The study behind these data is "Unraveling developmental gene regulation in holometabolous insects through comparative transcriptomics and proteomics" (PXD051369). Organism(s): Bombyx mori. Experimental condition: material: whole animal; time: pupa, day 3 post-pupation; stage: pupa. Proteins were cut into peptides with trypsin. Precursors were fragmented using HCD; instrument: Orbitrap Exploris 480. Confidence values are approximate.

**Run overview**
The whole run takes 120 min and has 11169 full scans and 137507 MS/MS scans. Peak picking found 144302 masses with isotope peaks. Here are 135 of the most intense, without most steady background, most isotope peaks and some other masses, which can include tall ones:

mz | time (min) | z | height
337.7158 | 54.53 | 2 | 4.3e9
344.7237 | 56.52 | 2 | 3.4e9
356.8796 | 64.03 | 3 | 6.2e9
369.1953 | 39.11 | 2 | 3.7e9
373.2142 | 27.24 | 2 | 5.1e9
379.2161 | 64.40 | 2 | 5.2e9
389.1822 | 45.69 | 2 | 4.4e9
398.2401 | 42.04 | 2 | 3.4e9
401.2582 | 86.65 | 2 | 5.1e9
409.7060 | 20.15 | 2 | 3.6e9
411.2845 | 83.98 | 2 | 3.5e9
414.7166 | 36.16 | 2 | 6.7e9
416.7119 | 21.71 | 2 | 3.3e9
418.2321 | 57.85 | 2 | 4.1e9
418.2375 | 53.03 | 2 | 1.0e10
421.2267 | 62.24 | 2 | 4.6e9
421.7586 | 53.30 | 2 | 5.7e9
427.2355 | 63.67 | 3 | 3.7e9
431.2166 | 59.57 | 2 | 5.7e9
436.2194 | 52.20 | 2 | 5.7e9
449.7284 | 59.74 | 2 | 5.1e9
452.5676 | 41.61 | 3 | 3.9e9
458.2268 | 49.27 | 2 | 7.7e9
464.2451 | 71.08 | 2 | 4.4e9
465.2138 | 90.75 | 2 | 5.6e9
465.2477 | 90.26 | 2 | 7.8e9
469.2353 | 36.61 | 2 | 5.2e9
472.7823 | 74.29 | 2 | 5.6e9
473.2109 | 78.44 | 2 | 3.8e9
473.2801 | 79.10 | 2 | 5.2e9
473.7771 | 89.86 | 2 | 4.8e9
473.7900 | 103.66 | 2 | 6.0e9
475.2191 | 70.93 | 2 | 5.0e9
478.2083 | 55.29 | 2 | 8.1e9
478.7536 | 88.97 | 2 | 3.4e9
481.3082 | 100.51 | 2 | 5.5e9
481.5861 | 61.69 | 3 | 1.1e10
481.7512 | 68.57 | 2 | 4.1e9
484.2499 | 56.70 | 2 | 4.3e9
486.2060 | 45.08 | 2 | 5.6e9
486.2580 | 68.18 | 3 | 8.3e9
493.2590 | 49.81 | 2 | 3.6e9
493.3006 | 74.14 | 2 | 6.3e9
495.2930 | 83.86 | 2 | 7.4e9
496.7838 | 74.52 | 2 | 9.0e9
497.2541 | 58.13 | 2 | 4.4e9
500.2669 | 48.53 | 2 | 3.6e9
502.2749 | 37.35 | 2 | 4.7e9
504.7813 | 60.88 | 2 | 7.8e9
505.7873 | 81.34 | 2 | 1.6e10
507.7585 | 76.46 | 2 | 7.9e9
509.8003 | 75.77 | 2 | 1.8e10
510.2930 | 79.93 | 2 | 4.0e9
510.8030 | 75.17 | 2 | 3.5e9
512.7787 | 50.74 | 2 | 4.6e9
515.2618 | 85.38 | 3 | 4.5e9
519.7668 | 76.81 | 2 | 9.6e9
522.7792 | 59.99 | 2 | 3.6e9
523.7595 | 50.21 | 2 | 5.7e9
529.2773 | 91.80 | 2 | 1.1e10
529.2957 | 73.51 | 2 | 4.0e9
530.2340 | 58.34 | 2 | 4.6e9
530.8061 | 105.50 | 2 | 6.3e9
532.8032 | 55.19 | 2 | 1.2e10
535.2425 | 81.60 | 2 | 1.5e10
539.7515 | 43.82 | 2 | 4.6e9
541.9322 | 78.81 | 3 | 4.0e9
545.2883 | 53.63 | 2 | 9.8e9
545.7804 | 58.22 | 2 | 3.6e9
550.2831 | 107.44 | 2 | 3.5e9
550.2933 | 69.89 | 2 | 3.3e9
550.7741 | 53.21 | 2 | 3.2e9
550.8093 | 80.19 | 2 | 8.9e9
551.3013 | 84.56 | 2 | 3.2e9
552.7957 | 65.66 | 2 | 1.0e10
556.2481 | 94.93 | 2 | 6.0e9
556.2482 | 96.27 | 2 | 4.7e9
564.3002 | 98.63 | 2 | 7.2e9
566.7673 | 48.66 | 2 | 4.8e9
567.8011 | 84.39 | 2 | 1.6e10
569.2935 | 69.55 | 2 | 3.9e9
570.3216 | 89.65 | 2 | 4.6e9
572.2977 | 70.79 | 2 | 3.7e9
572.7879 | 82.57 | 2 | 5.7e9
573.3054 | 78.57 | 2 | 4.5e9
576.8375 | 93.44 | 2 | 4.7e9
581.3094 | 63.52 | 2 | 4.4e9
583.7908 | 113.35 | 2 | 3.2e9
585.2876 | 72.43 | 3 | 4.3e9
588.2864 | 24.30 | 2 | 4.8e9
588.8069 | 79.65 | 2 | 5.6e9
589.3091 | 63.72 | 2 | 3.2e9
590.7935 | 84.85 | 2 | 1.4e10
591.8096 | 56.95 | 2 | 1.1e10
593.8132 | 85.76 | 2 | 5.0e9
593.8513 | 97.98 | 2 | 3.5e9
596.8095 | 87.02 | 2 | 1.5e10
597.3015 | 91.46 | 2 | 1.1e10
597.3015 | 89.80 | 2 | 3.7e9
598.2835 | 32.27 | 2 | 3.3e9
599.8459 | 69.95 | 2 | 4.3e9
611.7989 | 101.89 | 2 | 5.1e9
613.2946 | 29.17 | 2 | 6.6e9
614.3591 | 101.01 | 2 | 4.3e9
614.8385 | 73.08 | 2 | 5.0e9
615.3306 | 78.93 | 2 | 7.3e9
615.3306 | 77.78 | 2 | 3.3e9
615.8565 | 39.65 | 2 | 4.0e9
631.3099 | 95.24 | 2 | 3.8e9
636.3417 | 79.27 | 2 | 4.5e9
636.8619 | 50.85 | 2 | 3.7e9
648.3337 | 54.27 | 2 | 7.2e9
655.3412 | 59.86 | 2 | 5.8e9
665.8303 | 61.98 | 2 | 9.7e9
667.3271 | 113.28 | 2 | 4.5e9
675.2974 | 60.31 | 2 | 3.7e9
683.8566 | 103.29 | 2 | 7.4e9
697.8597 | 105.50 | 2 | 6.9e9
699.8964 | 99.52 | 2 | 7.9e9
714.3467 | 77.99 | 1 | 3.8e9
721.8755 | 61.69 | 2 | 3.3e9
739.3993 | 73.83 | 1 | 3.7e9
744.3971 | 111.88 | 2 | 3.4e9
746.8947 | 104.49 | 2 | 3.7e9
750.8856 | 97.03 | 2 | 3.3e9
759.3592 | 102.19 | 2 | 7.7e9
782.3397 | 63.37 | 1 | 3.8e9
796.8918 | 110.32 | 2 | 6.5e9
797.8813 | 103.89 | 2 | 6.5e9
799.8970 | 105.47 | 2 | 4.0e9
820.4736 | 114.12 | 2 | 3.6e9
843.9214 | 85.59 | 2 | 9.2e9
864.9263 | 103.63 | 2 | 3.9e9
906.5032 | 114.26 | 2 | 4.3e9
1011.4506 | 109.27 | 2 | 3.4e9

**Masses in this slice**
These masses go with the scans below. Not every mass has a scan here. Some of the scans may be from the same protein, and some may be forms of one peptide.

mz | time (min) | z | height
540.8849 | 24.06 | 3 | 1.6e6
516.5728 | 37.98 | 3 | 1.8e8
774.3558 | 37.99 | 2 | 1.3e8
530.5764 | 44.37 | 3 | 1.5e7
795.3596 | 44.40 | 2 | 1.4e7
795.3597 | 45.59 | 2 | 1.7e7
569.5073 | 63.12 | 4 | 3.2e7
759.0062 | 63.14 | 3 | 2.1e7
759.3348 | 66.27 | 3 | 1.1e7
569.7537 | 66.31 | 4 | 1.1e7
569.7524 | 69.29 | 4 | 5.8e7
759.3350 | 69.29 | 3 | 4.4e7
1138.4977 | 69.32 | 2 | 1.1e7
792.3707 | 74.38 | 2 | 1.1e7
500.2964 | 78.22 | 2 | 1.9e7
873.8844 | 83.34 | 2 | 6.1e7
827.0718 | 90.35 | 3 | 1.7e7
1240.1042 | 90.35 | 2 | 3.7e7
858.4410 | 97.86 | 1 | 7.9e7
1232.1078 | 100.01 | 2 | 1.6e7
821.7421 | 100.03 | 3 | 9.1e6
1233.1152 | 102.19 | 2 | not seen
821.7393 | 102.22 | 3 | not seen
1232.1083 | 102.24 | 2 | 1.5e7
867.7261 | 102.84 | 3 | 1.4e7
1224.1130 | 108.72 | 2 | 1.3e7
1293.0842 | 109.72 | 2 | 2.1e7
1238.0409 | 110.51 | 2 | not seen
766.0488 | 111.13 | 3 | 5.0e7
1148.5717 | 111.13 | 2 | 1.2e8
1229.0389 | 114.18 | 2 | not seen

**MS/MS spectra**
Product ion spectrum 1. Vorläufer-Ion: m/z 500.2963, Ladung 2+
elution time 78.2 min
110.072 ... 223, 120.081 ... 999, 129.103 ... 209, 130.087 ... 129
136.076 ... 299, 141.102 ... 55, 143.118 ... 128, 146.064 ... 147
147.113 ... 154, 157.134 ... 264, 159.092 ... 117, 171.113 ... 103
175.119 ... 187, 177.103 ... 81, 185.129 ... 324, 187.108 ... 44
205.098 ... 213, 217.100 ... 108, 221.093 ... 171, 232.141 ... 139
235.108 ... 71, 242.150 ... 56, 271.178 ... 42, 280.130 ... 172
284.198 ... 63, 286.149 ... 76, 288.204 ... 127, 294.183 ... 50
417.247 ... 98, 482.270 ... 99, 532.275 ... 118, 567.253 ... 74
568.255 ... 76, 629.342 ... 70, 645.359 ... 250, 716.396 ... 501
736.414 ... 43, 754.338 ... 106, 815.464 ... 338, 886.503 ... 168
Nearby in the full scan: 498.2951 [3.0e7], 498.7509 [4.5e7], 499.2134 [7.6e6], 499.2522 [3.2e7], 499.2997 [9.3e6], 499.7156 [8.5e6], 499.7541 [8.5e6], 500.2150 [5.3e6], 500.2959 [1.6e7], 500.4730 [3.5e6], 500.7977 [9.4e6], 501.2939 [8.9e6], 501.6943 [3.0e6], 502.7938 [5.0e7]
Matches:
1. LAVALDEIR (confident, 99%)
Source protein: Rab-GAP TBC domain-containing protein (A0A8R2GBF7)
Ions assigned:
716.396: y6
815.464: y7
185.129: b2
157.134: a2
645.359: y5
175.119: y1
886.503: y8
288.204: y2
532.275: y4
417.247: y3
284.198: b3
242.150: int(AVA)
271.178: y2-NH3

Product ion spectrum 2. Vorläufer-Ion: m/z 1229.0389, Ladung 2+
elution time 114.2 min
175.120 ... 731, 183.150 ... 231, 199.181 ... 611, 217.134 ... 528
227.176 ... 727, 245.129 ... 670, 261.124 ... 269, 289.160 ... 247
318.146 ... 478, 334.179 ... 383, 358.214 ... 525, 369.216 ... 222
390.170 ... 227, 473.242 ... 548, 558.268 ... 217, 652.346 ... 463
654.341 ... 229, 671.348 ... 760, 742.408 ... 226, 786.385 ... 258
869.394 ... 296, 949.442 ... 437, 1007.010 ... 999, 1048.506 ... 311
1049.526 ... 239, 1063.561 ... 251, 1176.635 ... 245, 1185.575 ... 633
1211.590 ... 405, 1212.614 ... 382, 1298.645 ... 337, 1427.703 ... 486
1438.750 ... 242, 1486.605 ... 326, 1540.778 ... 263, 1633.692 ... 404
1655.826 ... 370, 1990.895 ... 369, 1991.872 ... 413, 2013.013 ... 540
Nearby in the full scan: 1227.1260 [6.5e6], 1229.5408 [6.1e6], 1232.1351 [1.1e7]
Matches:
1. FSTMPFLFC(cam)DLNDVC(cam)NYASR (probable, 90%)
Source protein: Collagen IV NC1 domain-containing protein (692625, A0A8R2M9X2)
Ions assigned:
175.120: y1
245.129: y2-NH3
318.146: b3-H2O
1633.692: y13
1990.895: y16
1486.605: y12
869.394: y7

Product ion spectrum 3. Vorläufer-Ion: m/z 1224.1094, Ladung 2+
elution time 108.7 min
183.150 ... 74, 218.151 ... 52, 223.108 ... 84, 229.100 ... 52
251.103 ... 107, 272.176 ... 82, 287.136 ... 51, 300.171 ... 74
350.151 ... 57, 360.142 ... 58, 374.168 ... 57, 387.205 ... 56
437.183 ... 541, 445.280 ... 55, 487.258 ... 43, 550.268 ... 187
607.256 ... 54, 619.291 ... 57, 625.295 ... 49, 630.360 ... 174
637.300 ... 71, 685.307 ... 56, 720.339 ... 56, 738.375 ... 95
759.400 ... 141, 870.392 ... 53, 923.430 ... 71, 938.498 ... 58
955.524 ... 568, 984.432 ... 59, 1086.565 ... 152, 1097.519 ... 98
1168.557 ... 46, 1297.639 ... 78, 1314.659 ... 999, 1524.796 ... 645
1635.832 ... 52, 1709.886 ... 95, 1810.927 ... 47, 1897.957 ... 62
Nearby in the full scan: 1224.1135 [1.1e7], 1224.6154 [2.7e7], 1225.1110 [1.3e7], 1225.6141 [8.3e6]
Matches:
1. SYWLSTGQPIPMMPVEGQNIAK (confident, 99%)
Source protein: Collagen IV NC1 domain-containing protein (692625, A0A8R2M9X2)
Ions assigned:
1314.659: y12
1524.796: y14
955.524: y9
437.183: b3
550.268: b4
630.360: y6
1086.565: y10
759.400: y7
251.103: b2
1709.886: y16
223.108: a2
272.176: int(WL-CO)
1297.639: y12-NH3
300.171: int(WL)
923.430: b8
637.300: b5
1897.957: y18
360.142: int(PMM)
938.498: y9-NH3
619.291: b5-H2O
374.168: int(STGQ)
350.151: int(YW)
720.339: b6-H2O
387.205: int(WLS)
685.307: int(PMMPVE)
445.280: y4
229.100: int(PM)
1635.832: y15-NH3
218.151: y2
287.136: int(TGQ)
625.295: int(PVEGQN)
1810.927: y17

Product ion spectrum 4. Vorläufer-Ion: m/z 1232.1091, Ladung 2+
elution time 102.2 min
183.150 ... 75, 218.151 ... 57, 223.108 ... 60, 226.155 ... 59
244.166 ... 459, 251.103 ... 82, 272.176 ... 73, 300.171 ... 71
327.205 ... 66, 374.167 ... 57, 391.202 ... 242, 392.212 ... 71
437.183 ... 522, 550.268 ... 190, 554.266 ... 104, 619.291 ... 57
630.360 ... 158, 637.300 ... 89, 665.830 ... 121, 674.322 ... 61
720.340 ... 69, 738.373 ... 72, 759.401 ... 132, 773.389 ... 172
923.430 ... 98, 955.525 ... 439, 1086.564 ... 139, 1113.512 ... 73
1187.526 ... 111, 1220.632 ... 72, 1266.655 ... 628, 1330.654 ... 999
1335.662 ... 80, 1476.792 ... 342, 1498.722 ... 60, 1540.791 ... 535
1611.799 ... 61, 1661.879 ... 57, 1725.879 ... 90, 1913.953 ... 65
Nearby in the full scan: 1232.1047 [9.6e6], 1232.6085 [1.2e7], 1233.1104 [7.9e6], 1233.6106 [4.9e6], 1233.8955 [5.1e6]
Compared with scan 3, this peptide measures about 16.00 Da heavier. Shared peaks include scan 3's b4, b5, b8, y2, y6, y7, y9 and y10. Moved by the same mass: that scan's y12 to 1330.654, y14 to 1540.791, y16 to 1725.879, y18 to 1913.953.
Matches:
1. SYWLSTGQPIPM(ox)MPVEGQNIAK (confident, 98%)
Source protein: Collagen IV NC1 domain-containing protein (692625, A0A8R2M9X2)
Ions assigned:
1330.654: y12
1266.655: y12-CH4SO
1540.791: y14
437.183: b3
955.525: y9
1476.792: y14-CH4SO
550.268: b4
630.360: y6
1086.564: y10
759.401: y7
665.830: y12^2+
923.430: b8
1725.879: y16
637.300: b5
251.103: b2
272.176: int(WL-CO)
300.171: int(WL)
720.340: b6-H2O
1913.953: y18
223.108: a2
218.151: y2
374.167: int(STGQ)
619.291: b5-H2O
1661.879: y16-CH4SO

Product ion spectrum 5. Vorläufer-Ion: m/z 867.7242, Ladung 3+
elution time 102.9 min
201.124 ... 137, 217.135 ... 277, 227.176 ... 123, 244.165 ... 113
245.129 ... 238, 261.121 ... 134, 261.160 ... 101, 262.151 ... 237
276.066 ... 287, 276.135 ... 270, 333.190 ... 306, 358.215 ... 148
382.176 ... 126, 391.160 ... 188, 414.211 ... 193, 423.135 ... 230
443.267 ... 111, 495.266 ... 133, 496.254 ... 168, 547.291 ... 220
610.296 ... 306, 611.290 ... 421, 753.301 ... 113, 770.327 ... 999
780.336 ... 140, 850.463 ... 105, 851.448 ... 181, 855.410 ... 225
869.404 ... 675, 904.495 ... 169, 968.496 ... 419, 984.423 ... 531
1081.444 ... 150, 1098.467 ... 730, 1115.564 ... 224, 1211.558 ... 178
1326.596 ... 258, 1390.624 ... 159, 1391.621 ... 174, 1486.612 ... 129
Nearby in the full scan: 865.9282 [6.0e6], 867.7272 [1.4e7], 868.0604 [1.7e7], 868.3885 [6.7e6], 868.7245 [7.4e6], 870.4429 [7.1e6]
Matches:
1. KFSTM(ox)PFLFC(cam)DLNDVC(cam)NYASR (confident, 99%)
Source protein: Collagen IV NC1 domain-containing protein (692625, A0A8R2M9X2)
Ions assigned:
770.327: y6
1098.467: y9
869.404: y7
984.423: y8
611.290: b5
968.496: b8
333.190: y3
610.296: y5
276.066: int(C(cam)D)
217.135: int(PF-CO)
245.129: int(PF)
262.151: y2
423.135: int(FC(cam)D)
855.410: b7
1115.564: b9
547.291: b5-CH4SO
1211.558: y10
1391.621: b11 isotope
904.495: b8-CH4SO
496.254: y4
1390.624: b11
1081.444: y9-NH3
358.215: int(PFL)
1486.612: y12
753.301: y6-NH3
261.160: int(FL)

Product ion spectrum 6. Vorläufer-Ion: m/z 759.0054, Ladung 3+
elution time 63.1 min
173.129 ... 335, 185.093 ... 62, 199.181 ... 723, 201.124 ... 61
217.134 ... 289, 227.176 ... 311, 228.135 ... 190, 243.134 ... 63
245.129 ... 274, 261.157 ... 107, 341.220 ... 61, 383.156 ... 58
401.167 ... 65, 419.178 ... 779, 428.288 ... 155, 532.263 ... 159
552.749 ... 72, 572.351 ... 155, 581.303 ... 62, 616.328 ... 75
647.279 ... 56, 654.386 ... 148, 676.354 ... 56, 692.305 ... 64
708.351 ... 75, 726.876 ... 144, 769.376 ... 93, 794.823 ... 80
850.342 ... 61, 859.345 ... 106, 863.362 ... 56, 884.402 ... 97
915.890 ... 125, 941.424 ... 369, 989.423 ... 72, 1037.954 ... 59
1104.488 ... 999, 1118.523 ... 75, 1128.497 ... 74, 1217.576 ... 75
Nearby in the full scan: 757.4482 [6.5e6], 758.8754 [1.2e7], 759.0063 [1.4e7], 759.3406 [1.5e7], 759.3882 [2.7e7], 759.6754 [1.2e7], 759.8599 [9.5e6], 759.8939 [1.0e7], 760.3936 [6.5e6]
Matches:
1. SIPFIEC(cam)NGEGGTC(cam)HHFANK (probable, 90%)
Source protein: Collagen IV NC1 domain-containing protein (692625, A0A8R2M9X2)
Ions assigned:
173.129: a2
915.890: y16^2+
261.157: y2
859.345: y15^2+
794.823: y14^2+
616.328: y5
1128.497: y10
989.423: y17^2+
692.305: y18^3+
850.342: y15-H2O^2+
201.124: b2
1037.954: y18^2+

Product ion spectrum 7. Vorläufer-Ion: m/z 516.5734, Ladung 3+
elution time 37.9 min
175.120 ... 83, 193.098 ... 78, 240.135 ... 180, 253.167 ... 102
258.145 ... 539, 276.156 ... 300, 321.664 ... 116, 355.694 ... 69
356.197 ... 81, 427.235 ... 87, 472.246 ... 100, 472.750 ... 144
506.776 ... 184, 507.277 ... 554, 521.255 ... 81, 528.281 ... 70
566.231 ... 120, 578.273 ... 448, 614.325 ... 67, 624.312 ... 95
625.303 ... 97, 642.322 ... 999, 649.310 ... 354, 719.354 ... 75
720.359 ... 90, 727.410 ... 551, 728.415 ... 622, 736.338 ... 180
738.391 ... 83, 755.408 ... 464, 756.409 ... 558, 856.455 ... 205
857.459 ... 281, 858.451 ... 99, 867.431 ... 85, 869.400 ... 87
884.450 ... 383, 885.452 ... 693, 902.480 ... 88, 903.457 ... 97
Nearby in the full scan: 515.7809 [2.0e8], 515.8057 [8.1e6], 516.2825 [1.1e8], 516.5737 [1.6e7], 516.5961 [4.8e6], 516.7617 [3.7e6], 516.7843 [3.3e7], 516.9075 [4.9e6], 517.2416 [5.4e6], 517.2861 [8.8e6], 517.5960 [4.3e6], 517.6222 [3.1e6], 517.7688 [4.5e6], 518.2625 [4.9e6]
Matches:
1. AHNQDLGYAGSC(cam)VR (probable, 90%)
Source protein: Collagen IV NC1 domain-containing protein (692625, A0A8R2M9X2)
Ions assigned:
578.273: y5
649.310: y6
736.338: b7
566.231: b5
869.400: y8
175.120: y1
521.255: y4

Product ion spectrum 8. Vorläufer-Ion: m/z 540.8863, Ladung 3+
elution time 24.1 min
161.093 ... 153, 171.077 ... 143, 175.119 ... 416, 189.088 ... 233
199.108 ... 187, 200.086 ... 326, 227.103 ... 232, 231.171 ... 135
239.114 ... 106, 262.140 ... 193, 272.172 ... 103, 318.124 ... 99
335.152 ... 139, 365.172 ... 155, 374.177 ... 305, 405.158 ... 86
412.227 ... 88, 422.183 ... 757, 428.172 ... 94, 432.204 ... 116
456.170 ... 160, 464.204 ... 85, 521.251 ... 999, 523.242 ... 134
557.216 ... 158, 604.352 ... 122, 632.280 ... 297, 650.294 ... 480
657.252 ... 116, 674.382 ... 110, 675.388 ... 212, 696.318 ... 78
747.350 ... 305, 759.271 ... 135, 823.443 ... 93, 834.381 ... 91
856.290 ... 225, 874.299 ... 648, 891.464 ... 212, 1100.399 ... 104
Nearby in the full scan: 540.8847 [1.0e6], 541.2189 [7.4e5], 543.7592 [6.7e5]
Matches:
1. GC(cam)THTSDDPEVSC(cam)R (confident, 99%)
Source protein: Uncharacterized protein (A0A8R2M6Y8)
Ions assigned:
521.251: y4
422.183: y3
874.299: b8
650.294: y5
175.119: y1
374.177: y6^2+
747.350: y6
632.280: y5-H2O
189.088: int(TS)
227.103: int(PE)
856.290: b8-H2O
199.108: int(PE-CO)
456.170: b4
557.216: b5
365.172: y6-H2O^2+
161.093: int(TS-CO)
171.077: int(TS-H2O)
335.152: y2
759.271: b7
239.114: int(TH)
1100.399: b10
318.124: y2-NH3
428.172: a4
405.158: y3-NH3

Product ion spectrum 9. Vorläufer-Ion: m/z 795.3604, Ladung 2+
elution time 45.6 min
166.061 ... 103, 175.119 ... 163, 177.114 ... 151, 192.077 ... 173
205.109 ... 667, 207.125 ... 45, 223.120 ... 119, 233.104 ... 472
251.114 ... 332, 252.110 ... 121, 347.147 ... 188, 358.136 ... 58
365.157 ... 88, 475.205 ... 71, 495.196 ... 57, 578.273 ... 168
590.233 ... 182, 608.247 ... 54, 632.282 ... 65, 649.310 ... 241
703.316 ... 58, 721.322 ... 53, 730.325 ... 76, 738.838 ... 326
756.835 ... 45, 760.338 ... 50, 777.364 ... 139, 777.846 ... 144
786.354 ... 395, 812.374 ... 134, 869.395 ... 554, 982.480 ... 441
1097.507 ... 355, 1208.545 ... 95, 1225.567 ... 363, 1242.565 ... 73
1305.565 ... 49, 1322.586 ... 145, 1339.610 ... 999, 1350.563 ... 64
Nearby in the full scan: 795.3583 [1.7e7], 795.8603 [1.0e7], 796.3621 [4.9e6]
Relative to scan 7, the neutral mass is about 42.01 Da heavier. Recurring here: scan 7's y1, y5, y6 and y8. Shifted by that mass: scan 7's b5 to 608.247.
Matches:
1. (ac)-AHNQDLGYAGSC(cam)VR (probable, 90%)
Source protein: Collagen IV NC1 domain-containing protein (692625, A0A8R2M9X2)
Ions assigned:
1339.610: y12
869.395: y8
233.104: b2-H2O
982.480: y9
786.354: precursor-H2O^2+
1225.567: y11
1097.507: y10
251.114: b2
738.838: y13^2+
649.310: y6
347.147: b3-H2O
590.233: b5-H2O
578.273: y5
175.119: y1
1322.586: y12-NH3
812.374: y7
252.110: int(HN)
223.120: a2
1208.545: y11-NH3
365.157: b3
730.325: y13-NH3^2+
475.205: b4-H2O
632.282: y6-NH3
703.316: b6-H2O
358.136: int(NQD)
495.196: int(HNQD)
608.247: b5
721.322: b6
760.338: b7-H2O

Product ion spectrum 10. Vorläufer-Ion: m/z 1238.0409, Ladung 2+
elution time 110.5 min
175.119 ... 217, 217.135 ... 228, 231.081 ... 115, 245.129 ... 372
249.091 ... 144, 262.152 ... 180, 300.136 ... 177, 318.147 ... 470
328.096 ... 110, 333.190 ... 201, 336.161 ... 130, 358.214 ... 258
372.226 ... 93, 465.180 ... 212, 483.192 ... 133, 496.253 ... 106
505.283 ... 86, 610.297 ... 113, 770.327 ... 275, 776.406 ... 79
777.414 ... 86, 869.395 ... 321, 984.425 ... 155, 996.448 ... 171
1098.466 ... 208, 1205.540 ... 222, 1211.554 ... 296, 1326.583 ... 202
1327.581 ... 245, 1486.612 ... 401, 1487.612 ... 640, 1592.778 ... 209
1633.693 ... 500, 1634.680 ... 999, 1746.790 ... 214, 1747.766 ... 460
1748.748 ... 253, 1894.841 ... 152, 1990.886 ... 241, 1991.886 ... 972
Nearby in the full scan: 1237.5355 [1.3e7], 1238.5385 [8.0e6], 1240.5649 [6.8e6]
Matches:
1. FSTM(ox)PFLFC(cam)DLNDVC(cam)NYASR picked at isotope +2 (confident, 99%)
Source protein: Collagen IV NC1 domain-containing protein (692625, A0A8R2M9X2)
Ions assigned:
1991.886: y16 isotope
1487.612: y12 isotope
1633.693: y13
318.147: b3-H2O
1486.612: y12
245.129: y2-NH3
869.395: y7
1211.554: y10
770.327: y6
358.214: int(PFL)
1327.581: y11 isotope
1990.886: y16
175.119: y1
465.180: b4-H2O
1098.466: y9
1326.583: y11
333.190: y3
262.152: y2
984.425: y8
249.091: int(TM(ox))
483.192: b4
336.161: b3
231.081: int(TM(ox)-H2O)
610.297: y5
496.253: y4
505.283: int(PFLF)
777.414: b7-CH4SO isotope
776.406: b7-CH4SO

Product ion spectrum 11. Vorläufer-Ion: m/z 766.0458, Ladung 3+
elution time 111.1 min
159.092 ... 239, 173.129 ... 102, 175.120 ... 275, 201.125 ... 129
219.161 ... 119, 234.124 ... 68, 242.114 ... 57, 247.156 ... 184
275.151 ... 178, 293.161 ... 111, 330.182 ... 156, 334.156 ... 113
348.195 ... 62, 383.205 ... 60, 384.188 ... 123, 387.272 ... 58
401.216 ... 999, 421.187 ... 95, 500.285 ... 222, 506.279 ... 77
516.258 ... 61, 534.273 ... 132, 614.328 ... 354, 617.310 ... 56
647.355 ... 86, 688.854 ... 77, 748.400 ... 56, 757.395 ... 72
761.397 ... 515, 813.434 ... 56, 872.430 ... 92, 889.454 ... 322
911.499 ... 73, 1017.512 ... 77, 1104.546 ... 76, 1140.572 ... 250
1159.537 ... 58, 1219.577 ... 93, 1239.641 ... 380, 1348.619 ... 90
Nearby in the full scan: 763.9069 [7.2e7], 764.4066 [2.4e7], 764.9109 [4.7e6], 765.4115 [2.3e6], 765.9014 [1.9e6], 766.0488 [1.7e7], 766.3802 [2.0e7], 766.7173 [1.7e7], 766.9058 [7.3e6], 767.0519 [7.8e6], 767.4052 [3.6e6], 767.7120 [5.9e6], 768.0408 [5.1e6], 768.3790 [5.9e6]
Matches:
1. LSFWLTTVEDSQQFNVPER (confident, 99%)
Source protein: Collagen IV NC1 domain-containing protein (692625, A0A8R2M9X2)
Ions assigned:
401.216: y3
761.397: y6
614.328: y5
889.454: y7
175.120: y1
159.092: imm. W
500.285: y4
330.182: b3-H2O
534.273: b4
201.125: b2
384.188: y3-NH3
334.156: int(FW)
173.129: a2
421.187: int(SFW)
1219.577: y10
872.430: y7-NH3
1348.619: y11
647.355: b5
1017.512: y8
506.279: a4
1104.546: y9
348.195: b3
516.258: b4-H2O
383.205: y3-H2O
748.400: b6

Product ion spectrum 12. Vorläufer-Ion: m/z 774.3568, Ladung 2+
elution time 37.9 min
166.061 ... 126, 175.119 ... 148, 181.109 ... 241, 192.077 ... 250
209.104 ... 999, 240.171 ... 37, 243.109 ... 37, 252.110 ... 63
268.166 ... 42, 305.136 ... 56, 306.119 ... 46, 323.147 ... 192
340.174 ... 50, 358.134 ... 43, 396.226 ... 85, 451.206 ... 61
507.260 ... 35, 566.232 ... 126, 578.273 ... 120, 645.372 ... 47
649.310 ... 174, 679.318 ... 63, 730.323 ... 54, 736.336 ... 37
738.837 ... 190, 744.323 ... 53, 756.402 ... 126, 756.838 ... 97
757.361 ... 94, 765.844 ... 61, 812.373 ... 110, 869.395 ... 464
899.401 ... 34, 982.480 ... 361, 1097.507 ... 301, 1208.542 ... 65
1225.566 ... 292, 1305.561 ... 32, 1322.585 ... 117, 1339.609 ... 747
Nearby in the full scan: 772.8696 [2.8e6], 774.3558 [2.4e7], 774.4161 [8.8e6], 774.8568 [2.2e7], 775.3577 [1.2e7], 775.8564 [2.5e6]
The same neutral mass as scan 7, in a different charge state and at about the same time. Shared peaks include that scan's b5, b7, y1, y5, y6 and y8.
Matches:
1. AHNQDLGYAGSC(cam)VR (confident, 99%)
Source protein: Collagen IV NC1 domain-containing protein (692625, A0A8R2M9X2)
Ions assigned:
209.104: b2
1339.609: y12
869.395: y8
982.480: y9
1097.507: y10
1225.566: y11
181.109: a2
323.147: b3
738.837: y13^2+
649.310: y6
175.119: y1
566.232: b5
578.273: y5
1322.585: y12-NH3
812.373: y7
1208.542: y11-NH3
252.110: int(HN)
679.318: b6
451.206: b4
765.844: precursor-NH3^2+
305.136: b3-H2O
730.323: y13-NH3^2+
306.119: b3-NH3
358.134: int(NQD)
243.109: int(NQ)
736.336: b7
899.401: b8

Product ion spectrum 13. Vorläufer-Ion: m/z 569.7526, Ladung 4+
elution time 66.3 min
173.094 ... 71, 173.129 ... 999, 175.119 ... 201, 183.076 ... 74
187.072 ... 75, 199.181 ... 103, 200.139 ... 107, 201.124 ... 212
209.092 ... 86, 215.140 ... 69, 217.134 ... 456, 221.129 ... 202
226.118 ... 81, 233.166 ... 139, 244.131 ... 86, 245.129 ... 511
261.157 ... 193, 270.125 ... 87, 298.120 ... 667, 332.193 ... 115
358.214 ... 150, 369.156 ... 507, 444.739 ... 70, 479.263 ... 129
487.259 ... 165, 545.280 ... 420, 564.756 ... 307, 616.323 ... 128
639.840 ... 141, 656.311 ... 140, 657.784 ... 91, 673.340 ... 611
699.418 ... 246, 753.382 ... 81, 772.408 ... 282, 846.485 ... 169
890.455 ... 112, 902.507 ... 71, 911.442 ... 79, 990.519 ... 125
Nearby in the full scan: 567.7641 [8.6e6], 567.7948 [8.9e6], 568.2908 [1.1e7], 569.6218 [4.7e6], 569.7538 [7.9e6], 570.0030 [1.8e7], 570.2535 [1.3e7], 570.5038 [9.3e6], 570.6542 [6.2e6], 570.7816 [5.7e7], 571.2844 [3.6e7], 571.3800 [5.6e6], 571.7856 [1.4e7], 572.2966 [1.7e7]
Against scan 6, this peptide measures about 0.99 Da heavier. The peaks in common include scan 6's b2, y2 and y5.
Matches:
1. SIPFIEC(cam)N(deam)GEGGTC(cam)HHFANK (likely, 80%)
2. anything else (unlikely, 20%)
Source protein: Collagen IV NC1 domain-containing protein (692625, A0A8R2M9X2), if the peptide is right
Ions assigned:
173.129: a2
564.756: y10^2+
201.124: b2
261.157: y2
487.259: int(PFIE)
358.214: int(IPF)
479.263: y4
616.323: y5
332.193: y3
657.784: y12^2+
244.131: y2-NH3
753.382: y6

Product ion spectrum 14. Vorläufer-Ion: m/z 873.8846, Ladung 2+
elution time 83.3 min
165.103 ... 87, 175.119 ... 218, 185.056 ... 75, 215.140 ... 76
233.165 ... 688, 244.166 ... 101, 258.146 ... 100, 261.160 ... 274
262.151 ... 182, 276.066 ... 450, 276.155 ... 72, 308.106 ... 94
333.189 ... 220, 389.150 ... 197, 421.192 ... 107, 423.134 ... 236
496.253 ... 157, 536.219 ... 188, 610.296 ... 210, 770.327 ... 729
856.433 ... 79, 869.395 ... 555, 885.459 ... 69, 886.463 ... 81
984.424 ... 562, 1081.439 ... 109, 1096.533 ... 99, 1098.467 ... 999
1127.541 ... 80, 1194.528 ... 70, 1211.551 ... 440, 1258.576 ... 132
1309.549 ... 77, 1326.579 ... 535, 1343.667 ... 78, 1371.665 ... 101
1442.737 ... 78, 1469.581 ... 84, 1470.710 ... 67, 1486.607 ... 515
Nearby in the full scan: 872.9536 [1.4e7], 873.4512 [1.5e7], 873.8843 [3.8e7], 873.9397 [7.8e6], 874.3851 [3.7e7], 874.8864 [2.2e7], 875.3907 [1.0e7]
Against scan 2, this peptide measures about 710.31 Da lighter. Recurring here: that scan's y1, y7 and y12.
Matches:
1. LFC(cam)DLNDVC(cam)NYASR (confident, 99%)
Source protein: Collagen IV NC1 domain-containing protein (692625, A0A8R2M9X2)
Ions assigned:
1098.467: y9
770.327: y6
233.165: a2
984.424: y8
869.395: y7
1326.579: y11
1486.607: y12
276.066: int(C(cam)D)
1211.551: y10
261.160: b2
423.134: int(FC(cam)D)
333.189: y3
175.119: y1
610.296: y5
389.150: int(C(cam)DL)
536.219: b4
262.151: y2
496.253: y4
1081.439: y9-NH3
421.192: b3
308.106: int(FC(cam))
1469.581: y12-NH3
1309.549: y11-NH3
1194.528: y10-NH3

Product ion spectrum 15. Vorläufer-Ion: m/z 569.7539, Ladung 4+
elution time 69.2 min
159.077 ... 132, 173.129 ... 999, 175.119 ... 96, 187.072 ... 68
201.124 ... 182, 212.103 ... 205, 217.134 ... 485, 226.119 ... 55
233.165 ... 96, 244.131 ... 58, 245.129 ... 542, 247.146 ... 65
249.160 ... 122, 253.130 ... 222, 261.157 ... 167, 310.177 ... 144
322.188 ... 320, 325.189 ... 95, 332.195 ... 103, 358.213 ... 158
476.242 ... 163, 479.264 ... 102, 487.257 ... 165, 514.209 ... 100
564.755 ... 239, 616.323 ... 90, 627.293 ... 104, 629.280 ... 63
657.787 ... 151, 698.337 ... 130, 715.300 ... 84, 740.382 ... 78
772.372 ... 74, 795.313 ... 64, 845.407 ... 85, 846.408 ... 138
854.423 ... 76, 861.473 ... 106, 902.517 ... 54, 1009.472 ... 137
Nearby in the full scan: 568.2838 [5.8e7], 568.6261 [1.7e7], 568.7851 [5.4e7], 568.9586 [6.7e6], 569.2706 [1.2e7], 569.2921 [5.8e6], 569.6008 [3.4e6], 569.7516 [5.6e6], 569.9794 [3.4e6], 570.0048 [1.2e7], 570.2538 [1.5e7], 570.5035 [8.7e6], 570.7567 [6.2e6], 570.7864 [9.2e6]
Relative to scan 6, this peptide measures about 0.99 Da heavier. Recurring here: scan 6's b2, y2 and y5. Shifted by that mass, divided by the ion's charge: that scan's y14^2+ to 795.313.
Matches:
1. SIPFIEC(cam)N(deam)GEGGTC(cam)HHFANK (confident, 99%)
Source protein: Collagen IV NC1 domain-containing protein (692625, A0A8R2M9X2)
Ions assigned:
173.129: a2
564.755: y10^2+
201.124: b2
261.157: y2
487.257: int(PFIE)
358.213: int(IPF)
657.787: y12^2+
332.195: y3
479.264: y4
616.323: y5
715.300: y13^2+
795.313: y14^2+
629.280: y11^2+
244.131: y2-NH3

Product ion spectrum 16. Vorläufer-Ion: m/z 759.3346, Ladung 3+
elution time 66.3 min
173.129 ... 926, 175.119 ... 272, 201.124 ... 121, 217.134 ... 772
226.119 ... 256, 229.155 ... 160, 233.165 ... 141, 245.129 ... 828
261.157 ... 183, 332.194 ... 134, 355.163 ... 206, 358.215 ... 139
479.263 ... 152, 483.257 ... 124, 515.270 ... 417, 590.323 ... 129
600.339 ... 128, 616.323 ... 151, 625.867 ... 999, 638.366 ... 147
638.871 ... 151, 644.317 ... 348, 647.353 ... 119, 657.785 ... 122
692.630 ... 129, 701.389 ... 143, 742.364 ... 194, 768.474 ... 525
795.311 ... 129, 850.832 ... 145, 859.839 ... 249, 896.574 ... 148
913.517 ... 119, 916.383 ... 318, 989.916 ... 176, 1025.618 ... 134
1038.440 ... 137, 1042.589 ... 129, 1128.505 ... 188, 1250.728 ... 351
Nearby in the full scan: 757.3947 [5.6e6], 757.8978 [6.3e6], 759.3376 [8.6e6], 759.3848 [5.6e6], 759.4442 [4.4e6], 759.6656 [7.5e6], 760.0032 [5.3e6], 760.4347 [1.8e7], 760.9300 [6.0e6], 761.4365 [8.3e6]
The same neutral mass as scan 15, at another charge, but 3 min earlier. Shared peaks include that scan's b2, y2, y3, y4, y5, y12^2+ and y14^2+.
Matches:
1. SIPFIEC(cam)N(deam)GEGGTC(cam)HHFANK (confident, 98%)
Source protein: Collagen IV NC1 domain-containing protein (692625, A0A8R2M9X2)
Ions assigned:
173.129: a2
916.383: y16^2+
859.839: y15^2+
1128.505: y10
261.157: y2
989.916: y17^2+
479.263: y4
616.323: y5
850.832: y15-H2O^2+
358.215: int(IPF)
1038.440: y18^2+
332.194: y3
795.311: y14^2+
692.630: y18^3+
657.785: y12^2+
201.124: b2

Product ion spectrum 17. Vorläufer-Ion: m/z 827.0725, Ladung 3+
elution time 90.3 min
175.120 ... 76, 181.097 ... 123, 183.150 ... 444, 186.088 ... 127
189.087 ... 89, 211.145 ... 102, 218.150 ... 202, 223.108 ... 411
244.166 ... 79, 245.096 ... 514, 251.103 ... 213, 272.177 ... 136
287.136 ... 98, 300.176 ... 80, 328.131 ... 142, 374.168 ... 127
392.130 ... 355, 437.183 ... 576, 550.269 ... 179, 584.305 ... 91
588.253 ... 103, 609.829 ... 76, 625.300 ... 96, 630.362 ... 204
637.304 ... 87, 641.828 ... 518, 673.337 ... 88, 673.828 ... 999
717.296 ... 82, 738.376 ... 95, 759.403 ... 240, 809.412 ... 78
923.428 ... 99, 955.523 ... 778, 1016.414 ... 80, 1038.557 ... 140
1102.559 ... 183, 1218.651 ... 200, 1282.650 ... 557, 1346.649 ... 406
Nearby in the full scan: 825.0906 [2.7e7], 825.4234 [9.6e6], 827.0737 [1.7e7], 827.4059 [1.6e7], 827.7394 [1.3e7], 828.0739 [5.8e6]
Against scan 4, the neutral mass is about 15.99 Da heavier. Recurring here: that scan's b3, b4, b5, b8, y2, y6, y7 and y9. Moved by the same mass, divided by the ion's charge: that scan's y10 to 1102.559, y12 to 1346.649, y12^2+ to 673.828.
Matches:
1. SYWLSTGQPIPM(ox)M(ox)PVEGQNIAK (confident, 99%)
Source protein: Collagen IV NC1 domain-containing protein (692625, A0A8R2M9X2)
Ions assigned:
673.828: y12^2+
955.523: y9
437.183: b3
1282.650: y12-CH4SO
641.828: y12-CH4SO^2+
245.096: int(PM(ox))
183.150: int(PI-CO)
223.108: a2
1346.649: y12
392.130: int(PM(ox)M(ox))
759.403: y7
251.103: b2
630.362: y6
218.150: y2
1102.559: y10
550.269: b4
1038.557: y10-CH4SO
374.168: int(STGQ)
186.088: int(GQ)
588.253: int(PM(ox)M(ox)PV)
211.145: int(PI)
923.428: b8
287.136: int(TGQ)
625.300: y11^2+
189.087: int(ST)
637.304: b5
717.296: int(PM(ox)M(ox)PVE)

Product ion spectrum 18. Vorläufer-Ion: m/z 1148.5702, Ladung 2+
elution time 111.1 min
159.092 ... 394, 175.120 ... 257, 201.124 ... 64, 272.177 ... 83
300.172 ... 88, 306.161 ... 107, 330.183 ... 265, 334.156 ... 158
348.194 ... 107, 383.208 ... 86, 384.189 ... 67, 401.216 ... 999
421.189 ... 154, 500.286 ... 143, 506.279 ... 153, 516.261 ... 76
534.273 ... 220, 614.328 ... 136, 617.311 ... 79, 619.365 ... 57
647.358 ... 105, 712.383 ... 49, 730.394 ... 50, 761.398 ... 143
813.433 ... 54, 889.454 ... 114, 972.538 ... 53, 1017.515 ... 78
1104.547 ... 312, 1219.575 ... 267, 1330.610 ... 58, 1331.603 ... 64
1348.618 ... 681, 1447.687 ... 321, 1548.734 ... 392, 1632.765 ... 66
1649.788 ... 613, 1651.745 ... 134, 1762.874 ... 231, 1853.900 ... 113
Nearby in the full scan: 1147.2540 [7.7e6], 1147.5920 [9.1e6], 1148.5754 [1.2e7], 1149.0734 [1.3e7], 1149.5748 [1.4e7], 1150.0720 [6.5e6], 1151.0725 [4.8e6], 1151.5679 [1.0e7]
Same neutral mass as scan 11, at another charge and at about the same time. The peaks in common include that scan's y4, y5, y6, y7, y8, y9, y10 and y11.
Matches:
1. LSFWLTTVEDSQQFNVPER (confident, 99%)
Source protein: Collagen IV NC1 domain-containing protein (692625, A0A8R2M9X2)
Ions assigned:
401.216: y3
1348.618: y11
1649.788: y14
159.092: imm. W
1548.734: y13
1447.687: y12
1104.547: y9
1219.575: y10
330.183: b3-H2O
175.120: y1
1762.874: y15
534.273: b4
334.156: int(FW)
421.189: int(SFW)
506.279: a4
500.286: y4
761.398: y6
614.328: y5
889.454: y7
348.194: b3
306.161: int(FW-CO)
647.358: b5
300.172: int(WL)
383.208: y3-H2O
272.177: int(WL-CO)
1017.515: y8
516.261: b4-H2O
384.189: y3-NH3
1632.765: y14-NH3
201.124: b2
1331.603: y11-NH3
1330.610: y11-H2O
619.365: a5
730.394: b6-H2O

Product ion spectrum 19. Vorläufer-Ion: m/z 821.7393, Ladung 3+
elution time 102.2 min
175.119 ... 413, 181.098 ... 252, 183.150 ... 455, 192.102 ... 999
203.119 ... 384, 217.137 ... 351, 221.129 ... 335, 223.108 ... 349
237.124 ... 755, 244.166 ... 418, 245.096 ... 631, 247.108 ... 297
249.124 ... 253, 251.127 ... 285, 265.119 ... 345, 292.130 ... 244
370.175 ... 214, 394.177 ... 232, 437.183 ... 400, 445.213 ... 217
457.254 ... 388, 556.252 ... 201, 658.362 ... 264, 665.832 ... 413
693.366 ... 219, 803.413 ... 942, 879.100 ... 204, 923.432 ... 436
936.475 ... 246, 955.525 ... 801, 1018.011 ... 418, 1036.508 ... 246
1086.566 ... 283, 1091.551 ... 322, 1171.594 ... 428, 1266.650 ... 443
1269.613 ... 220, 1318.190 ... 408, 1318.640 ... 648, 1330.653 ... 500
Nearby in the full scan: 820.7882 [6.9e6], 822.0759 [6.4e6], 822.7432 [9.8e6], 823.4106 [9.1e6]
Same neutral mass as scan 4, in a different charge state and at about the same time. The peaks in common include scan 4's b3, b8, y9, y10, y12 and y12^2+.
Matches:
1. SYWLSTGQPIPM(ox)MPVEGQNIAK (possible, 55%)
2. anything else (possible, 45%)
Source protein: Collagen IV NC1 domain-containing protein (692625, A0A8R2M9X2), if the peptide is right
Ions assigned:
955.525: y9
1330.653: y12
1266.650: y12-CH4SO
923.432: b8
665.832: y12^2+
437.183: b3
223.108: a2
1086.566: y10

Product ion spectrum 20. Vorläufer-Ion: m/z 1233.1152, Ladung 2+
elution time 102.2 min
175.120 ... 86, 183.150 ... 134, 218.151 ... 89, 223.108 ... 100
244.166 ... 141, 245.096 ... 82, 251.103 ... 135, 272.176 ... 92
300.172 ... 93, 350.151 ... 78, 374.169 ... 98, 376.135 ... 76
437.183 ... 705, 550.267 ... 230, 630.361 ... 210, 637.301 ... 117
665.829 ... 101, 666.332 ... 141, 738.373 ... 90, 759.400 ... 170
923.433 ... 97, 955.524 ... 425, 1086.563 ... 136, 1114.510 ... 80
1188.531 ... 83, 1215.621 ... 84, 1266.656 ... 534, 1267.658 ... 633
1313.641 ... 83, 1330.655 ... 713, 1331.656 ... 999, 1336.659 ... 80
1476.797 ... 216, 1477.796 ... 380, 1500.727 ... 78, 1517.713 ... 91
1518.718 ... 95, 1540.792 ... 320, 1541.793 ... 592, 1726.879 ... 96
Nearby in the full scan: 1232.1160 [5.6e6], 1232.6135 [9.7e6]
Matches:
1. SYWLSTGQPIPM(ox)MPVEGQNIAK picked at isotope +2 (probable, 90%)
2. SYWLSTGQPIP(ox)MMPVEGQNIAK picked at isotope +2 (unlikely, 5%)
Same sequence; the site is what is uncertain.
Source protein: Collagen IV NC1 domain-containing protein (692625, A0A8R2M9X2)
Ions assigned (top candidate):
1331.656: y12 isotope
1330.655: y12
437.183: b3
1267.658: y12-CH4SO isotope
1541.793: y14 isotope
1266.656: y12-CH4SO
955.524: y9
1477.796: y14-CH4SO isotope
1540.792: y14
550.267: b4
1476.797: y14-CH4SO
630.361: y6
759.400: y7
666.332: y12^2+ isotope
1086.563: y10
251.103: b2
637.301: b5
665.829: y12^2+
223.108: a2
374.169: int(STGQ)
923.433: b8
300.172: int(WL)
272.176: int(WL-CO)
218.151: y2
245.096: int(PM(ox))
350.151: int(YW)
376.135: int(PM(ox)M)

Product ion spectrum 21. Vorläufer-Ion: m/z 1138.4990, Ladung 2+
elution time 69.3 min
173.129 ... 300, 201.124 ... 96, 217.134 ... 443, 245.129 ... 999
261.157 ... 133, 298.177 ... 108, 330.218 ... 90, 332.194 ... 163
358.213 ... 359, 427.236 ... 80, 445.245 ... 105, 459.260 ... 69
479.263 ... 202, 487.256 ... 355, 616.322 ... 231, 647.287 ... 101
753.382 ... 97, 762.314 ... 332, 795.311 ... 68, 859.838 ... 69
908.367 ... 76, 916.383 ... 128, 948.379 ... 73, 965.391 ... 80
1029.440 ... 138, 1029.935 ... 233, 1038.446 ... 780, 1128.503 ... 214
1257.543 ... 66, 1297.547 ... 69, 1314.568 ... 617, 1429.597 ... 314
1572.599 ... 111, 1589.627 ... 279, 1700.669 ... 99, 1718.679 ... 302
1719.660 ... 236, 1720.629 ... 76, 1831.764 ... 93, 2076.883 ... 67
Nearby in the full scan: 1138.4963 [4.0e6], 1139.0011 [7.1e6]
The same neutral mass as scan 16, in a different charge state, but 3 min later. Recurring here: that scan's y3, y4, y5, y10, y14^2+, y15^2+, y16^2+ and y18^2+.
Matches:
1. SIPFIEC(cam)N(deam)GEGGTC(cam)HHFANK (confident, 99%)
Source protein: Collagen IV NC1 domain-containing protein (692625, A0A8R2M9X2)
Ions assigned:
245.129: int(PF)
1038.446: y18^2+
1314.568: y12
217.134: int(PF-CO)
358.213: int(IPF)
487.256: int(PFIE)
762.314: int(PFIEC(cam)N(deam))
1429.597: y13
1718.679: y15
173.129: a2
1589.627: y14
1029.935: y18-NH3^2+
616.322: y5
1128.503: y10
479.263: y4
332.194: y3
1029.440: y18-H2O^2+
261.157: y2
916.383: y16^2+
1572.599: y14-NH3
298.177: b3
445.245: b4
647.287: int(PFIEC(cam))
1700.669: y15-H2O
753.382: y6
201.124: b2
1831.764: y16
427.236: b4-H2O
859.838: y15^2+
1297.547: y12-NH3
795.311: y14^2+
1257.543: y11

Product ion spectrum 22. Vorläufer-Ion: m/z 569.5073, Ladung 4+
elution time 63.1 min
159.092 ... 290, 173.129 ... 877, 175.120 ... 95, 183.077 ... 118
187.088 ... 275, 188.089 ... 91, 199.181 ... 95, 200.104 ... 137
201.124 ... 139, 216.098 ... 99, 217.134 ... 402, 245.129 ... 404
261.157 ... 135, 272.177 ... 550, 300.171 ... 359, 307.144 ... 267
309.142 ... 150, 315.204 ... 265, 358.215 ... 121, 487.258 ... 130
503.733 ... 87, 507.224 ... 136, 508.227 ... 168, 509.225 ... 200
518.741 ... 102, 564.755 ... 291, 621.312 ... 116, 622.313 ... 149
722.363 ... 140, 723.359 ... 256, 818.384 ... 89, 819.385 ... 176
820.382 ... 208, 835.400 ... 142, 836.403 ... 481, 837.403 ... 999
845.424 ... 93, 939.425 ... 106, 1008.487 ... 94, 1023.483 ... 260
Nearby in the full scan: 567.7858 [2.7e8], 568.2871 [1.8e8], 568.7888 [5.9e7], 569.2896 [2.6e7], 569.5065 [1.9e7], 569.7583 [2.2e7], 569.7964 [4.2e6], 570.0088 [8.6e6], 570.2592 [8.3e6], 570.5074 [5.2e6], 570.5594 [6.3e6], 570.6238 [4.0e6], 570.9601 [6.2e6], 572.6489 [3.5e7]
Against scan 15, this peptide measures about 0.99 Da lighter. Recurring here: that scan's b2, y2 and y10^2+.
Matches:
1. SIPFIEC(cam)NGEGGTC(cam)HHFANK (possible, 60%)
2. anything else (possible, 40%)
Source protein: Collagen IV NC1 domain-containing protein (692625, A0A8R2M9X2), if the peptide is right
Ions assigned:
173.129: a2
564.755: y10^2+
201.124: b2
261.157: y2

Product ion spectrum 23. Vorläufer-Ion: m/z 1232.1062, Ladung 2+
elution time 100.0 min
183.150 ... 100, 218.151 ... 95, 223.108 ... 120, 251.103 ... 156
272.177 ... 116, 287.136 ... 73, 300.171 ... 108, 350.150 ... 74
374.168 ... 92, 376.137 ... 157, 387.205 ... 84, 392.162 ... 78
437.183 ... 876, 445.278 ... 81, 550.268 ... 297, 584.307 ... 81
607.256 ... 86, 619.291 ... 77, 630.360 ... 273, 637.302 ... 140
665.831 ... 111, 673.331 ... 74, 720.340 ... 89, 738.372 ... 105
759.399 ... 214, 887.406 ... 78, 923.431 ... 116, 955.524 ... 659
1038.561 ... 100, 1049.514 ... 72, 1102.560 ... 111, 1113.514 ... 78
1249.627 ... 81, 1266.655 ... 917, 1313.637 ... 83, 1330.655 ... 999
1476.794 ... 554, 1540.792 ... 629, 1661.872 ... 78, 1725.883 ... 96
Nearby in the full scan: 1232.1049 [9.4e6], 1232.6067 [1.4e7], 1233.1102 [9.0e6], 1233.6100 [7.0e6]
The same precursor as scan 4, but 2 min earlier. A modification may sit on another residue here, which would move the fragments between the two sites. The peaks in common include scan 4's y2, y6, y7, y9, y12, y12^2+, y14 and y16.
Matches:
1. SYWLSTGQPIPMM(ox)PVEGQNIAK (probable, 90%)
2. SYWLSTGQPIPM(ox)MPVEGQNIAK (unlikely, 5%)
Same sequence; the site is what is uncertain.
Source protein: Collagen IV NC1 domain-containing protein (692625, A0A8R2M9X2)
Ions assigned (top candidate):
1330.655: y12
1266.655: y12-CH4SO
437.183: b3
955.524: y9
1540.792: y14
1476.794: y14-CH4SO
550.268: b4
630.360: y6
759.399: y7
376.137: int(PMM(ox))
251.103: b2
637.302: b5
223.108: a2
923.431: b8
272.177: int(WL-CO)
1102.560: y10
665.831: y12^2+
300.171: int(WL)
1038.561: y10-CH4SO
1725.883: y16
218.151: y2
374.168: int(STGQ)
720.340: b6-H2O
387.205: int(WLS)
1313.637: y12-NH3
445.278: y4
1661.872: y16-CH4SO
619.291: b5-H2O
350.150: int(YW)
287.136: int(TGQ)

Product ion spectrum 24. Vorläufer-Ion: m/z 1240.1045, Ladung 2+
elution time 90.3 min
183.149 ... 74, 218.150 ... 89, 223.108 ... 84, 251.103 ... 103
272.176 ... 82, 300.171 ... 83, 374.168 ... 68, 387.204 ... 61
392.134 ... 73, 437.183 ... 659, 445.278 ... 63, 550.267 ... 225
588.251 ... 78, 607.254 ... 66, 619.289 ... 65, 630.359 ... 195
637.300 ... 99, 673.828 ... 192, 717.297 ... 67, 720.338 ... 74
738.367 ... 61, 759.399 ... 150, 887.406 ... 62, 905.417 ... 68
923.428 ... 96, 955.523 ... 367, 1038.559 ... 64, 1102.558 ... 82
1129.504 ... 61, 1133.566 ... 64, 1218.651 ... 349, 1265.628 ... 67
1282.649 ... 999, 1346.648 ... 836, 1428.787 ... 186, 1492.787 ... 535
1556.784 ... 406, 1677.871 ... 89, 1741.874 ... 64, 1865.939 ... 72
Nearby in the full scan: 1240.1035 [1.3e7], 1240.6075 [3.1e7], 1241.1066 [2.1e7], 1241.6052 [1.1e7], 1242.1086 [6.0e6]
Same neutral mass as scan 17, in a different charge state and at about the same time. Shared peaks include scan 17's b8, y2, y6, y7, y9, y10, y12 and y12^2+.
Matches:
1. SYWLSTGQPIPM(ox)M(ox)PVEGQNIAK (confident, 99%)
Source protein: Collagen IV NC1 domain-containing protein (692625, A0A8R2M9X2)
Ions assigned:
1282.649: y12-CH4SO
1346.648: y12
437.183: b3
1492.787: y14-CH4SO
1556.784: y14
955.523: y9
550.267: b4
630.359: y6
673.828: y12^2+
759.399: y7
251.103: b2
637.300: b5
923.428: b8
218.150: y2
1677.871: y16-CH4SO
223.108: a2
300.171: int(WL)
272.176: int(WL-CO)
1102.558: y10
588.251: int(PM(ox)M(ox)PV)
720.338: b6-H2O
392.134: int(PM(ox)M(ox))
1865.939: y18-CH4SO
374.168: int(STGQ)
905.417: b8-H2O
717.297: int(PM(ox)M(ox)PVE)
619.289: b5-H2O
1741.874: y16
1038.559: y10-CH4SO
1133.566: b10
445.278: y4
387.204: int(WLS)

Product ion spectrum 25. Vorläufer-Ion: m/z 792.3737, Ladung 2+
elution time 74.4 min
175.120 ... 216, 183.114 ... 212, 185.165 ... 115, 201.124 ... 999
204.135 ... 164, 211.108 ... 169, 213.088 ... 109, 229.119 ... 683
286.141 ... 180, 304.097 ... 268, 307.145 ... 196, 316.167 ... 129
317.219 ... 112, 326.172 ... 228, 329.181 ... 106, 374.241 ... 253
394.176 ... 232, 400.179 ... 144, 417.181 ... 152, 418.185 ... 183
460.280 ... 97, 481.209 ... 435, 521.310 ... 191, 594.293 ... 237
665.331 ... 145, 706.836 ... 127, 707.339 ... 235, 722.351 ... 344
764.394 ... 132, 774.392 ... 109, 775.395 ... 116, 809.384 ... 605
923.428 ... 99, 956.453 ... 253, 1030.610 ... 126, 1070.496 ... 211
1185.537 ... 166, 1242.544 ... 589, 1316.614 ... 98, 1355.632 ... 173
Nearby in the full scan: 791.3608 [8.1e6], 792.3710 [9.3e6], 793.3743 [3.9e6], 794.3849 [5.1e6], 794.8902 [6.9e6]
Matches:
1. EVIGDNFSGALSSC(cam)K (confident, 99%)
Source protein: Uncharacterized protein (A0A8R2M6Y8)
Ions assigned:
201.124: a2
229.119: b2
809.384: y8
1242.544: y12
481.209: y4
722.351: y7
956.453: y9
594.293: y5
394.176: y3
1070.496: y10
307.145: y2
286.141: int(IGD)
1355.632: y13
211.108: b2-H2O
665.331: y6
329.181: int(SGAL)

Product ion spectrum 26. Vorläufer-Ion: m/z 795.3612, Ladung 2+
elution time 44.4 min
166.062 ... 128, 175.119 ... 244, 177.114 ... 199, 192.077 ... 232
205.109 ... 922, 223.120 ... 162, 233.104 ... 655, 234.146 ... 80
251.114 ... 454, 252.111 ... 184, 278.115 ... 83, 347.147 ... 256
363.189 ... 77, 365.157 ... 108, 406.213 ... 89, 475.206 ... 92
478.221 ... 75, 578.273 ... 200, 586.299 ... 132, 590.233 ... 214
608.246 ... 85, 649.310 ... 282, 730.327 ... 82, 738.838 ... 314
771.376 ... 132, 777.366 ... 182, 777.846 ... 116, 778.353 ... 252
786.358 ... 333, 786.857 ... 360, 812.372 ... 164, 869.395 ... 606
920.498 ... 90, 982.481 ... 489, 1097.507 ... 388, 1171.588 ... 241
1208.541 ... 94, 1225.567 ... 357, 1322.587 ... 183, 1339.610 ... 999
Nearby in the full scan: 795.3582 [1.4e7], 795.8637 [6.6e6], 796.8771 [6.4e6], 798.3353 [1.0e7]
The same precursor as scan 9. Shared peaks include that scan's y6, y7, y8, y9, y10, y11, y12 and y13^2+.
Matches:
1. (ac)-AHNQDLGYAGSC(cam)VR (probable, 90%)
Source protein: Collagen IV NC1 domain-containing protein (692625, A0A8R2M9X2)
Ions assigned:
1339.610: y12
233.104: b2-H2O
869.395: y8
982.481: y9
251.114: b2
1097.507: y10
786.857: precursor-H2O^2+ isotope
1225.567: y11
786.358: precursor-H2O^2+
738.838: y13^2+
649.310: y6
347.147: b3-H2O
778.353: b7
175.119: y1
590.233: b5-H2O
578.273: y5
252.111: int(HN)
1322.587: y12-NH3
812.372: y7
223.120: a2
365.157: b3
1208.541: y11-NH3
475.206: b4-H2O
608.246: b5
730.327: y13-NH3^2+

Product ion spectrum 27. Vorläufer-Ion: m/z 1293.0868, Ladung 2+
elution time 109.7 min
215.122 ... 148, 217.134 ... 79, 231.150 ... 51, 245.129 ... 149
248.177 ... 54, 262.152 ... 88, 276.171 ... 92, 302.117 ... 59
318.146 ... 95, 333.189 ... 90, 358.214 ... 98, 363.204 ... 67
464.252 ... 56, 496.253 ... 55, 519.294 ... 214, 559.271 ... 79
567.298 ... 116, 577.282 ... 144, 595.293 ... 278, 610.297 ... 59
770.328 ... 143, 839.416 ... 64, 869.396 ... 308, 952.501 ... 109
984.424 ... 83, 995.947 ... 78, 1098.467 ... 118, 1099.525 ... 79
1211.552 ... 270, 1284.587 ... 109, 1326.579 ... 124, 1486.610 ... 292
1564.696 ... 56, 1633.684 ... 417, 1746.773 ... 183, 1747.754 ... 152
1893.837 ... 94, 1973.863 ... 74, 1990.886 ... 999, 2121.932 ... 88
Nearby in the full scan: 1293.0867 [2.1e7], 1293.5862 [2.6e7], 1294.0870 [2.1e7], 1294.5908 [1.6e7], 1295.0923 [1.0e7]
Relative to scan 5, this peptide measures about 15.99 Da lighter. Shared peaks include scan 5's y4, y5, y6, y7, y8, y9, y10 and y12. Moved by the same mass: scan 5's b5 to 595.293, b7 to 839.416, b8 to 952.501.
Matches:
1. KFSTMPFLFC(cam)DLNDVC(cam)NYASR (confident, 99%)
Source protein: Collagen IV NC1 domain-containing protein (692625, A0A8R2M9X2)
Ions assigned:
1990.886: y16
1633.684: y13
869.396: y7
1486.610: y12
595.293: b5
1211.552: y10
1746.773: y14
245.129: int(PF)
577.282: b5-H2O
770.328: y6
1326.579: y11
1098.467: y9
567.298: a5
1284.587: precursor-NH3^2+
952.501: b8
358.214: int(PFL)
1893.837: y15
276.171: b2
333.189: y3
2121.932: y17
262.152: y2
984.424: y8
217.134: int(PF-CO)
995.947: y16^2+
1973.863: y16-NH3
363.204: b3
839.416: b7
610.297: y5
464.252: b4
496.253: y4
248.177: a2

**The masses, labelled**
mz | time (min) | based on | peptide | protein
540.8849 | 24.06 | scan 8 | GC(cam)THTSDDPEVSC(cam)R | Uncharacterized protein (A0A8R2M6Y8)
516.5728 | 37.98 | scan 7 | AHNQDLGYAGSC(cam)VR | Collagen IV NC1 domain-containing protein (A0A8R2M9X2)
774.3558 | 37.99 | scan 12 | AHNQDLGYAGSC(cam)VR | Collagen IV NC1 domain-containing protein (A0A8R2M9X2)
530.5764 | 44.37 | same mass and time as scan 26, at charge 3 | (ac)-AHNQDLGYAGSC(cam)VR | Collagen IV NC1 domain-containing protein (A0A8R2M9X2)
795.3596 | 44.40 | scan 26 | (ac)-AHNQDLGYAGSC(cam)VR | Collagen IV NC1 domain-containing protein (A0A8R2M9X2)
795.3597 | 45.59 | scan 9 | (ac)-AHNQDLGYAGSC(cam)VR | Collagen IV NC1 domain-containing protein (A0A8R2M9X2)
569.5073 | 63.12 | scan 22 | SIPFIEC(cam)NGEGGTC(cam)HHFANK (uncertain) | Collagen IV NC1 domain-containing protein (A0A8R2M9X2), if the peptide is right
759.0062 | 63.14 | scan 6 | SIPFIEC(cam)NGEGGTC(cam)HHFANK | Collagen IV NC1 domain-containing protein (A0A8R2M9X2)
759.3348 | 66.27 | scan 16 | SIPFIEC(cam)N(deam)GEGGTC(cam)HHFANK | Collagen IV NC1 domain-containing protein (A0A8R2M9X2)
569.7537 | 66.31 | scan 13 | SIPFIEC(cam)N(deam)GEGGTC(cam)HHFANK (uncertain) | Collagen IV NC1 domain-containing protein (A0A8R2M9X2), if the peptide is right
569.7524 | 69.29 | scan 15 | SIPFIEC(cam)N(deam)GEGGTC(cam)HHFANK | Collagen IV NC1 domain-containing protein (A0A8R2M9X2)
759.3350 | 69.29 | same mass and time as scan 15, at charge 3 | SIPFIEC(cam)N(deam)GEGGTC(cam)HHFANK | Collagen IV NC1 domain-containing protein (A0A8R2M9X2)
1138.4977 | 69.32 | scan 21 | SIPFIEC(cam)N(deam)GEGGTC(cam)HHFANK | Collagen IV NC1 domain-containing protein (A0A8R2M9X2)
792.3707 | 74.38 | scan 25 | EVIGDNFSGALSSC(cam)K | Uncharacterized protein (A0A8R2M6Y8)
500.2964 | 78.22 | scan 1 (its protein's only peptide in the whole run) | LAVALDEIR | Rab-GAP TBC domain-containing protein (A0A8R2GBF7) (rests on one peptide)
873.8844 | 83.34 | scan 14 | LFC(cam)DLNDVC(cam)NYASR | Collagen IV NC1 domain-containing protein (A0A8R2M9X2)
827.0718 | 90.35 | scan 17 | SYWLSTGQPIPM(ox)M(ox)PVEGQNIAK | Collagen IV NC1 domain-containing protein (A0A8R2M9X2)
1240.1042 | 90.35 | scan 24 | SYWLSTGQPIPM(ox)M(ox)PVEGQNIAK | Collagen IV NC1 domain-containing protein (A0A8R2M9X2)
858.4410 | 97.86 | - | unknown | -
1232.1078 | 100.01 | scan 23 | SYWLSTGQPIPMM(ox)PVEGQNIAK (site uncertain) | Collagen IV NC1 domain-containing protein (A0A8R2M9X2)
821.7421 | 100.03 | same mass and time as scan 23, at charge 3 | SYWLSTGQPIPMM(ox)PVEGQNIAK (site uncertain) | Collagen IV NC1 domain-containing protein (A0A8R2M9X2)
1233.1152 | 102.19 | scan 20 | SYWLSTGQPIPM(ox)MPVEGQNIAK picked at isotope +2 (site uncertain) | Collagen IV NC1 domain-containing protein (A0A8R2M9X2)
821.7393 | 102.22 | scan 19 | SYWLSTGQPIPM(ox)MPVEGQNIAK (uncertain) | Collagen IV NC1 domain-containing protein (A0A8R2M9X2), if the peptide is right
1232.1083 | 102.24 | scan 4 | SYWLSTGQPIPM(ox)MPVEGQNIAK | Collagen IV NC1 domain-containing protein (A0A8R2M9X2)
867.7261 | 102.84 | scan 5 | KFSTM(ox)PFLFC(cam)DLNDVC(cam)NYASR | Collagen IV NC1 domain-containing protein (A0A8R2M9X2)
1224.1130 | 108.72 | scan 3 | SYWLSTGQPIPMMPVEGQNIAK | Collagen IV NC1 domain-containing protein (A0A8R2M9X2)
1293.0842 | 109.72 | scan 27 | KFSTMPFLFC(cam)DLNDVC(cam)NYASR | Collagen IV NC1 domain-containing protein (A0A8R2M9X2)
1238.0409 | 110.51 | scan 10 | FSTM(ox)PFLFC(cam)DLNDVC(cam)NYASR picked at isotope +2 | Collagen IV NC1 domain-containing protein (A0A8R2M9X2)
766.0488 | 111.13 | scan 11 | LSFWLTTVEDSQQFNVPER | Collagen IV NC1 domain-containing protein (A0A8R2M9X2)
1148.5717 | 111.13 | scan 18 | LSFWLTTVEDSQQFNVPER | Collagen IV NC1 domain-containing protein (A0A8R2M9X2)
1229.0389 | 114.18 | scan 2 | FSTMPFLFC(cam)DLNDVC(cam)NYASR | Collagen IV NC1 domain-containing protein (A0A8R2M9X2)

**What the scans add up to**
- Scans 2, 3, 4, 5, 6, 7, 9, 10, 11, 12, 14, 15, 16, 17, 18, 20, 21, 23, 24, 26 and 27: 7 peptides of Collagen IV NC1 domain-containing protein (692625, A0A8R2M9X2). These scans cover residues 1626-1660, 1664-1685 and 1752-1790 of its 1813 residues. Scans 13, 19 and 22 may belong here too.
- Scans 8 and 25: 2 peptides of Uncharacterized protein (A0A8R2M6Y8). These scans cover residues 482-510 of its 541 residues.